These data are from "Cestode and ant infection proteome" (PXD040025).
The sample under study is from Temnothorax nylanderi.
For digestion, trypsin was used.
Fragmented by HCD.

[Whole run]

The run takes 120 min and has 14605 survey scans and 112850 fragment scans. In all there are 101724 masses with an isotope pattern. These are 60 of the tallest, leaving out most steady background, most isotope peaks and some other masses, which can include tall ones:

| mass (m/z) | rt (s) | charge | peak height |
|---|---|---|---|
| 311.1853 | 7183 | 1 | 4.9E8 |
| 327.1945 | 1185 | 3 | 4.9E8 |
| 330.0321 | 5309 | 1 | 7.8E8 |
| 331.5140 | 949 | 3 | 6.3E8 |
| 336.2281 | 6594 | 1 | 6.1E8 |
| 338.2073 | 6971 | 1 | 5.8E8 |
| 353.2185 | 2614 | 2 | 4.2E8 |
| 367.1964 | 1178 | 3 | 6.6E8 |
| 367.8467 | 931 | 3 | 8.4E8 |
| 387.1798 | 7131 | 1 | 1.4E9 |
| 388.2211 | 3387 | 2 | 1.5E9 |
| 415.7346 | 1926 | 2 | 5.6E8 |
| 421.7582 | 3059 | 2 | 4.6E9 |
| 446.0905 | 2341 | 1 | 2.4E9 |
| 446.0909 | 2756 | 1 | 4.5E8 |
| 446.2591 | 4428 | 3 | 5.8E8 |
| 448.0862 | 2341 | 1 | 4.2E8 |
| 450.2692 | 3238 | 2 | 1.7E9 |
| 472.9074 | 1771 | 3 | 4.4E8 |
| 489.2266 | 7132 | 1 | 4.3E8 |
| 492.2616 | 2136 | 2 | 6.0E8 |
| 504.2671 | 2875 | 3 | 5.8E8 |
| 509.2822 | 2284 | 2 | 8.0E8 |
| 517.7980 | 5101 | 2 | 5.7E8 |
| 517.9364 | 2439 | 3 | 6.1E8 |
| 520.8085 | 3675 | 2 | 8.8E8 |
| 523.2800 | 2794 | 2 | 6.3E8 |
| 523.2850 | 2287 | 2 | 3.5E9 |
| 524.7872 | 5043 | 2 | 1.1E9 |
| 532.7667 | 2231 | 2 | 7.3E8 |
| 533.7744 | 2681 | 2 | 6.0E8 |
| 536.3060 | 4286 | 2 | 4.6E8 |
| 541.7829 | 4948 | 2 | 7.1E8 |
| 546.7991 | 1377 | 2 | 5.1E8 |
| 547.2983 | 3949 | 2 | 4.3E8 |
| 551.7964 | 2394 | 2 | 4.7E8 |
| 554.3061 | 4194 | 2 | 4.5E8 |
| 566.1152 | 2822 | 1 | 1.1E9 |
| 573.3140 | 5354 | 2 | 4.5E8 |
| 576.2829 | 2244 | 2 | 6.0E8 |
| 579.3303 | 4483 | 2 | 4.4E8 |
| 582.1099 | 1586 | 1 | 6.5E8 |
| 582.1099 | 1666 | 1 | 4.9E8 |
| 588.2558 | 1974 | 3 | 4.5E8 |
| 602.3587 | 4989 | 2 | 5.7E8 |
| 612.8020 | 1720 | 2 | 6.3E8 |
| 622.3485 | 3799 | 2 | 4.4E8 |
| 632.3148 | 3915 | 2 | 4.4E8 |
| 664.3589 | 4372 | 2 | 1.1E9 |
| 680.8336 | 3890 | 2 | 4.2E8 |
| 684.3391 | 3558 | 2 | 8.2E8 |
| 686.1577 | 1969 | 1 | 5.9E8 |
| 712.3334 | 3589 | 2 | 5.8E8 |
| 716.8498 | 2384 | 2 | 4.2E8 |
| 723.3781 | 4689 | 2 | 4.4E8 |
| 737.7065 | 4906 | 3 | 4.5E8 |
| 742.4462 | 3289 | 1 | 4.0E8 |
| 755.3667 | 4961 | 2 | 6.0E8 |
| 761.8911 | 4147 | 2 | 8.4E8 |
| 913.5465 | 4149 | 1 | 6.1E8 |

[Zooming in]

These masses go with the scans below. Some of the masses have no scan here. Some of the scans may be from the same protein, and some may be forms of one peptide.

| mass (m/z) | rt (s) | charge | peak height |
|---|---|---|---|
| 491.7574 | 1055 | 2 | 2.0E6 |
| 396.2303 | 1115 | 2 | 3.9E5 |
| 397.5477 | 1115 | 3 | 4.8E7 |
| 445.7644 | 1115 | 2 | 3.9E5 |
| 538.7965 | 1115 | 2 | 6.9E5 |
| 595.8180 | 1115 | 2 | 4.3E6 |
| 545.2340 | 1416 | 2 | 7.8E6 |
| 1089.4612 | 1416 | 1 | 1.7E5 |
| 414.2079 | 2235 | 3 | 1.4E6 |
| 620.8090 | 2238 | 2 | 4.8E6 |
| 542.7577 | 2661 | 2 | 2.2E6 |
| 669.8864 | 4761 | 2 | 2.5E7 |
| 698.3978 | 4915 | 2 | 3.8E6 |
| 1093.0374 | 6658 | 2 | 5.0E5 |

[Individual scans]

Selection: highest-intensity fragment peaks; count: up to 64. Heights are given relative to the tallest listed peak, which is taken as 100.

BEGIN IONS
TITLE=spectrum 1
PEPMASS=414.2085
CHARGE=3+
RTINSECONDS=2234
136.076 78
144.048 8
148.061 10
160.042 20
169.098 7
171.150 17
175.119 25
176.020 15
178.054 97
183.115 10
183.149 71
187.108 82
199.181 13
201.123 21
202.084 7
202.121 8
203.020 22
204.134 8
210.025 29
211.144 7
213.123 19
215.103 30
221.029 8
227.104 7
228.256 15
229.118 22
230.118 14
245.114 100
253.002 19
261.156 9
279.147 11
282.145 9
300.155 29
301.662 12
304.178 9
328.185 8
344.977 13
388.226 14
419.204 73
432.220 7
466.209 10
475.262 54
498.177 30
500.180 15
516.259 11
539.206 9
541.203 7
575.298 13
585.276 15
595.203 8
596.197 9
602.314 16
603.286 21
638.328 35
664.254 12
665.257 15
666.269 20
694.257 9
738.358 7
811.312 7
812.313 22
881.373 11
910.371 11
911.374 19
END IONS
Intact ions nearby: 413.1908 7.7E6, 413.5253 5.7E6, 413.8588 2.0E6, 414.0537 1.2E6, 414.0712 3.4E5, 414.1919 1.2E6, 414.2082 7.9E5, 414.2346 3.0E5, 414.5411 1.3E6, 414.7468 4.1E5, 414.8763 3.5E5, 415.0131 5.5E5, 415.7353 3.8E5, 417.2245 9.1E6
Ranked matches:
- RFDPSYSNVR - 0.99
What each peak is:
ion	m/z
y(1)	175.119
y(3)	388.226
y(4)	475.262
y(5)	638.328
b(2)	304.178
b(3)	419.204
b(4)	516.259
b(5)	603.286
b(5)-H2O	585.276
a(5)	575.298
immonium Y	136.076

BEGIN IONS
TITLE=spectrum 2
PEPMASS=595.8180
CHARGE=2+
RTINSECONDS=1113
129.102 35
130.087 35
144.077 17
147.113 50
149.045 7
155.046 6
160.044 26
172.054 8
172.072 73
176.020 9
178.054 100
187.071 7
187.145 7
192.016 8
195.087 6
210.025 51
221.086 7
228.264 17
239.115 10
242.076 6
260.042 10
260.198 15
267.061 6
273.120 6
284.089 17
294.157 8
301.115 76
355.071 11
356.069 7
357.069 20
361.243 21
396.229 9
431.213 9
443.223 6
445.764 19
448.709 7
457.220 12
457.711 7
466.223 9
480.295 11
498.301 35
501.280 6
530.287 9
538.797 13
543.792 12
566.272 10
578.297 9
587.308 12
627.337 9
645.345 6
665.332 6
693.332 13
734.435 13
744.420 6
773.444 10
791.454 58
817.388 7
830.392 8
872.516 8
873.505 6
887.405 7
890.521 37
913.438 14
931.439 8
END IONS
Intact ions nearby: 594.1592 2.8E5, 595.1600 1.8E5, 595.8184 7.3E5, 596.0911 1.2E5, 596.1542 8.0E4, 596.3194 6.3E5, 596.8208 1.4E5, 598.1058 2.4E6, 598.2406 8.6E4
Ranked matches:
- NGEVGHVHTIK - 0.99
What each peak is:
ion	m/z
y(1)	147.113
y(2)	260.198
y(3)	361.243
y(4)	498.301
y(6)	734.435
y(7)	791.454
y(7)++	396.229
y(8)	890.521
y(8)++	445.764
y(10)++	538.797
b(2)	172.072
b(3)	301.115
b(7)	693.332
b(8)	830.392
b(9)	931.439
b(9)++	466.223
y(1)-H2O	129.102
y(1)-NH3	130.087
y(4)-H2O	480.295
y(7)-H2O	773.444
y(8)-H2O	872.516
y(9)-H2O++	501.280
y(10)-NH3++	530.287
b(2)-NH3	155.046
b(3)-NH3	284.089
b(9)-H2O	913.438
b(9)-H2O++	457.220
b(9)-NH3++	457.711
a(2)	144.077
a(3)	273.120
parent-NH3++	587.308
int GE	187.071
int GH	195.087
int HT	239.115
int VGH	294.157
int GHVH	431.213

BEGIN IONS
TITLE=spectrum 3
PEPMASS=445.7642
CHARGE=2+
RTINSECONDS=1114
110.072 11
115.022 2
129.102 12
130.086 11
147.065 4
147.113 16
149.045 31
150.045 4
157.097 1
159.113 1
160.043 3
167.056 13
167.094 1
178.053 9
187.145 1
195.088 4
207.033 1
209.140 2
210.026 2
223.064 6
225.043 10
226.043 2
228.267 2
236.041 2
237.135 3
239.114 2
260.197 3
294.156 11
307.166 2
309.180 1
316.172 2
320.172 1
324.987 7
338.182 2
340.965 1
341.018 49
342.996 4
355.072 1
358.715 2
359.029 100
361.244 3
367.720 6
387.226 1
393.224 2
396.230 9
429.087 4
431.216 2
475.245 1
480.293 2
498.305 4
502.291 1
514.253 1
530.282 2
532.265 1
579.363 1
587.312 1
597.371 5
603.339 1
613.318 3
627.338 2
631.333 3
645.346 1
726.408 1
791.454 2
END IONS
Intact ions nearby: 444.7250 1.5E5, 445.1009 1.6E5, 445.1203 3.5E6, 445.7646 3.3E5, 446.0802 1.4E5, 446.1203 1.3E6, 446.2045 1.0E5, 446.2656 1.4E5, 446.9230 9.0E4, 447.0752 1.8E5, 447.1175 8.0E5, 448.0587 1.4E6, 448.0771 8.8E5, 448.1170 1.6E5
Relative to scan 2, this peptide measures about 300.11 Da lighter. The two peak together, so the shorter may have broken off the longer in the ion source. The peaks in common include scan 2's y(1), y(2), y(3), y(4), y(7) and y(7)++. Moved by the same mass, divided by the ion's charge: scan 2's b(7) to 393.224 (b(4) here), b(8) to 530.282 (b(5) here), b(9) to 631.333 (b(6) here), b(9)++ to 316.172 (b(6)++ here).
Ranked matches:
- VGHVHTIK - 0.99
What each peak is:
ion	m/z
y(1)	147.113
y(2)	260.197
y(3)	361.244
y(4)	498.305
y(5)	597.371
y(6)++	367.720
y(7)	791.454
y(7)++	396.230
b(2)	157.097
b(3)	294.156
b(4)	393.224
b(5)	530.282
b(6)	631.333
b(6)++	316.172
y(1)-NH3	130.086
y(4)-H2O	480.293
y(5)-H2O	579.363
y(6)-H2O++	358.715
y(7)-H2O++	387.226
b(6)-H2O	613.318
b(6)-H2O++	307.166
b(7)-H2O	726.408
a(2)	129.102
a(5)	502.291
a(6)	603.339
int VHT-H2O	320.172
int VHT	338.182
int GHVH	431.216
int HVHT	475.245
immonium H	110.072

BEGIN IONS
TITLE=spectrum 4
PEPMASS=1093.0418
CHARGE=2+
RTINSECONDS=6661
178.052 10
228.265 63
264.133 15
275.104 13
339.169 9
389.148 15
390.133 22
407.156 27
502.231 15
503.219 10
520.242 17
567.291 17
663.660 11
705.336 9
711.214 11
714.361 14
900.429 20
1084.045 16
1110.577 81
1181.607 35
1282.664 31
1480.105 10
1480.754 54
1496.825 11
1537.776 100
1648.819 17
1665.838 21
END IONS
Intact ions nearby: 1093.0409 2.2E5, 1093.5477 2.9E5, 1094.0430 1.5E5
Ranked matches:
- QYDLQGPTTAPIWFSFASR - 0.99
What each peak is:
ion	m/z
y(5)	567.291
y(6)	714.361
y(7)	900.429
y(9)	1110.577
y(10)	1181.607
y(11)	1282.664
y(13)	1480.754
y(14)	1537.776
y(15)	1665.838
b(3)	407.156
b(4)	520.242
y(15)-NH3	1648.819
b(2)-NH3	275.104
b(3)-H2O	389.148
b(3)-NH3	390.133
b(4)-H2O	502.231
b(4)-NH3	503.219
a(2)	264.133
parent-H2O++	1084.045

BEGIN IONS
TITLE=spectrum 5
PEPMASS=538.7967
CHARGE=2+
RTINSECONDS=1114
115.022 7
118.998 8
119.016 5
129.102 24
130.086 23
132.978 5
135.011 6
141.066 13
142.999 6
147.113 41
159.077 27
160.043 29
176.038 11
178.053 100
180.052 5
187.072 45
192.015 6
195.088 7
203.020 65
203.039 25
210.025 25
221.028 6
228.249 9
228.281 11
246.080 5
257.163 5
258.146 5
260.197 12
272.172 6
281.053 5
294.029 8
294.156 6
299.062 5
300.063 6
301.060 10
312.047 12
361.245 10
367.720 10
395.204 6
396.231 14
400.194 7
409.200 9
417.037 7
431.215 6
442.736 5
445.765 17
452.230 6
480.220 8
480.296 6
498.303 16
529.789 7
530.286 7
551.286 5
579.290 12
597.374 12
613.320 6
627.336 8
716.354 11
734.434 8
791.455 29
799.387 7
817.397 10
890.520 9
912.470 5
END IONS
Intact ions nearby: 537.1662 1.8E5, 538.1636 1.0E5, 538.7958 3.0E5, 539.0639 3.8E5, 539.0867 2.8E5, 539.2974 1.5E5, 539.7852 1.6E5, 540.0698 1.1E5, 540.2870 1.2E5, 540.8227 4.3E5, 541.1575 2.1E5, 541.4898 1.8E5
Against scan 2, this peptide measures about 114.04 Da lighter. The two peak together, so the shorter may have broken off the longer in the ion source. The peaks in common include that scan's y(2), y(3), y(4), y(6), y(7), y(7)++, y(8) and y(8)++. Shifted by that mass, divided by the ion's charge: that scan's b(3) to 187.072 (b(2) here), b(7) to 579.290 (b(6) here), b(8) to 716.354 (b(7) here), b(9) to 817.397 (b(8) here), b(9)++ to 409.200 (b(8)++ here).
Ranked matches:
- GEVGHVHTIK - 0.99
What each peak is:
ion	m/z
y(1)	147.113
y(2)	260.197
y(3)	361.245
y(4)	498.303
y(5)	597.374
y(6)	734.434
y(6)++	367.720
y(7)	791.455
y(7)++	396.231
y(8)	890.520
y(8)++	445.765
b(2)	187.072
b(5)	480.220
b(6)	579.290
b(7)	716.354
b(8)	817.397
b(8)++	409.200
y(1)-H2O	129.102
y(1)-NH3	130.086
y(4)-H2O	480.296
b(8)-H2O	799.387
b(8)-H2O++	400.194
b(9)-H2O	912.470
a(2)	159.077
a(3)	258.146
parent-H2O++	529.789
parent-NH3++	530.286
int GH	195.088
int VGH	294.156
int GHVH	431.215

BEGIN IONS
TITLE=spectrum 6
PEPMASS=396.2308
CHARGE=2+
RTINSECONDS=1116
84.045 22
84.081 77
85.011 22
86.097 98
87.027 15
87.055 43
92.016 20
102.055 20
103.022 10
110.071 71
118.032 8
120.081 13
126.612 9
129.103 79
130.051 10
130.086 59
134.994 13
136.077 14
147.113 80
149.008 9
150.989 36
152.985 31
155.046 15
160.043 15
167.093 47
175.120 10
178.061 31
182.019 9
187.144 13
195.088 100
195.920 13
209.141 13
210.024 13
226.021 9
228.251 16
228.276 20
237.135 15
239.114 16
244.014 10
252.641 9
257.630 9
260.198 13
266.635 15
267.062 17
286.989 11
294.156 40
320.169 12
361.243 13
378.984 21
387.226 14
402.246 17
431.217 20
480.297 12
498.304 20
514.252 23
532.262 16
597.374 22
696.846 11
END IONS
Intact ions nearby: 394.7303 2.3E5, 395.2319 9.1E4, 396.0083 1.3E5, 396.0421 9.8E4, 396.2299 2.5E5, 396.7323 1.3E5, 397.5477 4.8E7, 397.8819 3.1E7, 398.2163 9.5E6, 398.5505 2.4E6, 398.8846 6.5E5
Relative to scan 3, this peptide measures about 99.07 Da lighter. The two peak together, so the shorter may have broken off the longer in the ion source. Shared peaks include scan 3's y(1), y(2), y(3), y(4) and y(5). Moved by the same mass, divided by the ion's charge: that scan's b(3) to 195.088 (b(2) here), b(4) to 294.156 (b(3) here), b(5) to 431.217 (b(4) here), b(6) to 532.262 (b(5) here), b(6)++ to 266.635 (b(5)++ here).
Ranked matches:
- GHVHTIK - 0.98
What each peak is:
ion	m/z
y(1)	147.113
y(2)	260.198
y(3)	361.243
y(4)	498.304
y(5)	597.374
b(2)	195.088
b(3)	294.156
b(4)	431.217
b(5)	532.262
b(5)++	266.635
y(1)-H2O	129.103
y(1)-NH3	130.086
y(4)-H2O	480.297
b(5)-H2O	514.252
b(5)-H2O++	257.630
a(2)	167.093
parent-H2O++	387.226
int HV-CO	209.141
int HV	237.135
int HT	239.114
immonium K-NH3	84.081
immonium L/I	86.097
immonium H	110.071

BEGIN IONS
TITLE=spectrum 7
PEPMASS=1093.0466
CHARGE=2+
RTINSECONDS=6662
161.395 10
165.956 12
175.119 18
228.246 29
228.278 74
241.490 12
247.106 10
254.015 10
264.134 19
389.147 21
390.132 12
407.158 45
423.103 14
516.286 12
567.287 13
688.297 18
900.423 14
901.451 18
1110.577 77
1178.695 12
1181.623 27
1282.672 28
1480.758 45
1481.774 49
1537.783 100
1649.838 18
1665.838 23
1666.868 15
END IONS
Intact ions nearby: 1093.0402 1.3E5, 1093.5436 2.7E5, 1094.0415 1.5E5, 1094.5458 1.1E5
Same precursor as scan 4 and at about the same time. Shared peaks include that scan's b(3), y(5), y(9), y(10), y(11), y(13), y(14) and y(15).
Ranked matches:
- QYDLQGPTTAPIWFSFASR - 0.99
What each peak is:
ion	m/z
y(1)	175.119
y(5)	567.287
y(9)	1110.577
y(10)	1181.623
y(11)	1282.672
y(13)	1480.758
y(14)	1537.783
y(15)	1665.838
b(3)	407.158
b(3)-H2O	389.147
b(3)-NH3	390.132
b(6)-NH3	688.297
a(2)	264.134
y(13) iso1	1481.774

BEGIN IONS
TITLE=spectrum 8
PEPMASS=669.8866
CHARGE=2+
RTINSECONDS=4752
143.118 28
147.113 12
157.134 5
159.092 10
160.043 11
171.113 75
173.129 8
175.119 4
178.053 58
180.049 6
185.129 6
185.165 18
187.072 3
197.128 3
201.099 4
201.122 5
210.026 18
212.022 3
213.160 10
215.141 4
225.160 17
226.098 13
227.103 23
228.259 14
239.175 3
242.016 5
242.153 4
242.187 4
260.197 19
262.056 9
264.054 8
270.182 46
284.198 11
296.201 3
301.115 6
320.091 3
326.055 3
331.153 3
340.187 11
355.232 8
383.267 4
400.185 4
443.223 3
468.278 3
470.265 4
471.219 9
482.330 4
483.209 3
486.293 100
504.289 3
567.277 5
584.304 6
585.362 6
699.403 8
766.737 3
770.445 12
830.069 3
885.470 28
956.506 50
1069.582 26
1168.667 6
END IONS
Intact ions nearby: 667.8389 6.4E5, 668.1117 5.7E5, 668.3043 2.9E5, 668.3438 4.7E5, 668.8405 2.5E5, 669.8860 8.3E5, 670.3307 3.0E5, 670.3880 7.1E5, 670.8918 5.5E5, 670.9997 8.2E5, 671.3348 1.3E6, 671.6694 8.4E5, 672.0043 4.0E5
Ranked matches:
- VAVLADANVPEIK - 0.99
What each peak is:
ion	m/z
y(1)	147.113
y(2)	260.197
y(4)	486.293
y(5)	585.362
y(6)	699.403
y(7)	770.445
y(8)	885.470
y(9)	956.506
y(10)	1069.582
y(11)	1168.667
b(2)	171.113
b(3)	270.182
b(4)	383.267
y(4)-H2O	468.278
a(2)	143.118
a(3)	242.187
int LA-CO	157.134
int LA	185.129
int VL-CO	185.165
int AD	187.072
int VP	197.128
int VL	213.160
int PE	227.103
int AVL	284.198
int DAN	301.115
int PEI	340.187
int AVLA	355.232
int DANV	400.185

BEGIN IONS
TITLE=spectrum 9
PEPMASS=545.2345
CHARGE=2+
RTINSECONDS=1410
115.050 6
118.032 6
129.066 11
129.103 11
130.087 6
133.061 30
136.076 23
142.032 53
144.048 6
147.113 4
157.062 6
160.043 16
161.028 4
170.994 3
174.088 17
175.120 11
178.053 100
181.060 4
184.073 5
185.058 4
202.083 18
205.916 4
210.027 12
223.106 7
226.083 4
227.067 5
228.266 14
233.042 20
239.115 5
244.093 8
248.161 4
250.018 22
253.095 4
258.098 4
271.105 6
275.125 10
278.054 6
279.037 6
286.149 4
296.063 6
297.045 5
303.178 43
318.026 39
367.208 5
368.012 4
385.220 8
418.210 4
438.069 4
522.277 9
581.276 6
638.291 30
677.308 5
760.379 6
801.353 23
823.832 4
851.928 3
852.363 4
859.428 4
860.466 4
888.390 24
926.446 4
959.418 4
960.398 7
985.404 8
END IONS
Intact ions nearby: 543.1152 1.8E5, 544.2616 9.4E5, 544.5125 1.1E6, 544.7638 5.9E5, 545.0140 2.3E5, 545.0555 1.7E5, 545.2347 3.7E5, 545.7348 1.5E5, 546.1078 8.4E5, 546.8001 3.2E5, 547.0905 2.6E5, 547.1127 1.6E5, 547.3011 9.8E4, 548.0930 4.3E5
Ranked matches:
- NSSYGYDQR - 0.99
What each peak is:
ion	m/z
y(1)	175.120
y(2)	303.178
y(3)	418.210
y(4)	581.276
y(5)	638.291
y(6)	801.353
y(7)	888.390
b(2)	202.083
y(2)-NH3	286.149
b(2)-H2O	184.073
b(2)-NH3	185.058
b(3)-H2O	271.105
a(2)	174.088
immonium Y	136.076

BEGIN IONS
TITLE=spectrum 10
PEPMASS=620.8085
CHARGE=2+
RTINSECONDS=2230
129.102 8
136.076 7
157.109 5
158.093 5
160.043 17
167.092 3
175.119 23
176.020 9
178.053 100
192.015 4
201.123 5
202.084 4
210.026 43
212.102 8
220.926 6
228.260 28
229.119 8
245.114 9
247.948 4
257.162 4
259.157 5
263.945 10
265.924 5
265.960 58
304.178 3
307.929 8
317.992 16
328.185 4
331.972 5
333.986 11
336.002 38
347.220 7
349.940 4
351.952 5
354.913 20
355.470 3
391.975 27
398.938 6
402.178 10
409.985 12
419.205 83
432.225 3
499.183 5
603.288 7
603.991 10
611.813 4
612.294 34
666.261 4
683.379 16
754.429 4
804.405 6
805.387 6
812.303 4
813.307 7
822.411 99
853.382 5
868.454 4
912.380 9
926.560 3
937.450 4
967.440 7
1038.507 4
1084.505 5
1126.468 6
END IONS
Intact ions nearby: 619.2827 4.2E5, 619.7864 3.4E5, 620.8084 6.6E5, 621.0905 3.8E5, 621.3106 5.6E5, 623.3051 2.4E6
Same neutral mass as scan 1, in a different charge state and at about the same time. Shared peaks include that scan's b(2), b(3), b(5) and y(1).
Ranked matches:
- RFDPSYSNVR - 0.99
What each peak is:
ion	m/z
y(1)	175.119
y(7)	822.411
y(9)	1084.505
b(2)	304.178
b(3)	419.205
b(5)	603.288
b(7)	853.382
y(1)-H2O	157.109
y(1)-NH3	158.093
y(2)-NH3	257.162
y(7)-H2O	804.405
y(7)-NH3	805.387
b(3)-NH3	402.178
parent-NH3++	612.294
immonium Y	136.076

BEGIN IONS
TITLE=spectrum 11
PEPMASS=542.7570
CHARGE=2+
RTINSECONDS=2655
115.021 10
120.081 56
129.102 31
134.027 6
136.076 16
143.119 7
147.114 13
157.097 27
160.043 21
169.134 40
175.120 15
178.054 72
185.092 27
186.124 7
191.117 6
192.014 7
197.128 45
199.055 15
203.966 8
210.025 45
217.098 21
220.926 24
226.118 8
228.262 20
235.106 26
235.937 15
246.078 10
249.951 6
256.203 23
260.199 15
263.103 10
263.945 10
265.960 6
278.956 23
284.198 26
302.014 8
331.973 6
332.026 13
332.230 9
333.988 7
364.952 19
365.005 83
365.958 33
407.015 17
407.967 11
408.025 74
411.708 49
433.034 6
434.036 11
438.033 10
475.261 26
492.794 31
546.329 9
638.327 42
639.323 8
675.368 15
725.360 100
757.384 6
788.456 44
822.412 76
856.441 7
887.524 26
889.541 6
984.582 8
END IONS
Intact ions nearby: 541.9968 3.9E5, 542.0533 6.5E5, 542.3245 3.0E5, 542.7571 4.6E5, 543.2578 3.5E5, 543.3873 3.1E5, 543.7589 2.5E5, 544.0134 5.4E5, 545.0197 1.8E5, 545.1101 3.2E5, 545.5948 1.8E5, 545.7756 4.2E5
Relative to scan 10, this peptide measures about 156.10 Da lighter. The peaks in common include scan 10's y(1) and y(7). Moved by the same mass: scan 10's b(3) to 263.103 (b(2) here).
Ranked matches:
- FDPSYSNVR - 0.85
What each peak is:
ion	m/z
y(1)	175.120
y(4)	475.261
y(5)	638.327
y(6)	725.360
y(7)	822.412
y(7)++	411.708
b(2)	263.103
a(2)	235.106
immonium F	120.081
immonium Y	136.076

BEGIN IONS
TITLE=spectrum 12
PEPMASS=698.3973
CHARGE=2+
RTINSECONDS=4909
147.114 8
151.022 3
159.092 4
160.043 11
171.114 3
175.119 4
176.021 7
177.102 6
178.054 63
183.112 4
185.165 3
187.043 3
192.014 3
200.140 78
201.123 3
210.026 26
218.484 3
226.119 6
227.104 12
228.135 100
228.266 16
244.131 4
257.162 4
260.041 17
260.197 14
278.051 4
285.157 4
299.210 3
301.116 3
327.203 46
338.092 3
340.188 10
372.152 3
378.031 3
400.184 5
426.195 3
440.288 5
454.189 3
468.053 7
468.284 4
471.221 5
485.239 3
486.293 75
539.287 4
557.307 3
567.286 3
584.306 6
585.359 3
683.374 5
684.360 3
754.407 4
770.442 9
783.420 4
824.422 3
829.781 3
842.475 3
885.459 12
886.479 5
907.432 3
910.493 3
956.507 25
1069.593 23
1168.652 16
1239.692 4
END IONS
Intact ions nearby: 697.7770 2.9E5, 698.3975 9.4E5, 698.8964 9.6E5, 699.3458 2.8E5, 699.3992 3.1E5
Against scan 8, this peptide measures about 57.02 Da heavier. Recurring here: that scan's y(2), y(4), y(5), y(7), y(8), y(9), y(10) and y(11). Shifted by that mass: scan 8's b(2) to 228.135, b(3) to 327.203, b(4) to 440.288.
Ranked matches:
- [Carbamidomethyl]-VAVLADANVPEIK - 0.90
What each peak is:
ion	m/z
y(1)	147.114
y(2)	260.197
y(4)	486.293
y(5)	585.359
y(7)	770.442
y(8)	885.459
y(9)	956.507
y(10)	1069.593
y(11)	1168.652
y(12)	1239.692
b(2)	228.135
b(3)	327.203
b(4)	440.288
b(9)	910.493
y(4)-H2O	468.284
a(2)	200.140
a(3)	299.210
int AV	171.114
int PE	227.104
int ANV	285.157
int DAN	301.116
int PEI	340.188
int ADAN	372.152
int DANV	400.184

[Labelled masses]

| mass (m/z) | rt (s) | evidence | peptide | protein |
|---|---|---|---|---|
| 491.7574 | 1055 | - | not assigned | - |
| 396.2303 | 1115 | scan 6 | GHVHTIK | Oxidoreductase yrbE (A0A4S2JN01) |
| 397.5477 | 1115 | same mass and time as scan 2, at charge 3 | NGEVGHVHTIK | Oxidoreductase yrbE (A0A4S2JN01) |
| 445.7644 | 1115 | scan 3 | VGHVHTIK | Oxidoreductase yrbE (A0A4S2JN01) |
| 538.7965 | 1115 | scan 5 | GEVGHVHTIK | Oxidoreductase yrbE (A0A4S2JN01) |
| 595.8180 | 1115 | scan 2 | NGEVGHVHTIK | Oxidoreductase yrbE (A0A4S2JN01) |
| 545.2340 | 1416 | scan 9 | NSSYGYDQR | Oxidoreductase yrbE (A0A4S2JN01) |
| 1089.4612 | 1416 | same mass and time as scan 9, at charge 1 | NSSYGYDQR | Oxidoreductase yrbE (A0A4S2JN01) |
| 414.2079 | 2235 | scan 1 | RFDPSYSNVR | Oxidoreductase yrbE (A0A4S2JN01) |
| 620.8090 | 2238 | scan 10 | RFDPSYSNVR | Oxidoreductase yrbE (A0A4S2JN01) |
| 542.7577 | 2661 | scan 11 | FDPSYSNVR | Oxidoreductase yrbE (A0A4S2JN01) |
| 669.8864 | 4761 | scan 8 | VAVLADANVPEIK | Oxidoreductase yrbE (A0A4S2JN01) |
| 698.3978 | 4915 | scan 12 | [Carbamidomethyl]-VAVLADANVPEIK | Oxidoreductase yrbE (A0A4S2JN01) |
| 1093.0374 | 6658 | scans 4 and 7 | QYDLQGPTTAPIWFSFASR | Oxidoreductase yrbE (A0A4S2JN01) |

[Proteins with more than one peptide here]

- Scans 1, 2, 3, 4, 5, 6, 7, 8, 9, 10, 11 and 12: 9 peptides of Oxidoreductase yrbE (DBV15_03885, A0A4S2JN01, Temnothorax longispinosus). These scans cover residues 496-506, 549-561, 588-596, 619-637 and 828-837 of its 1045 residues.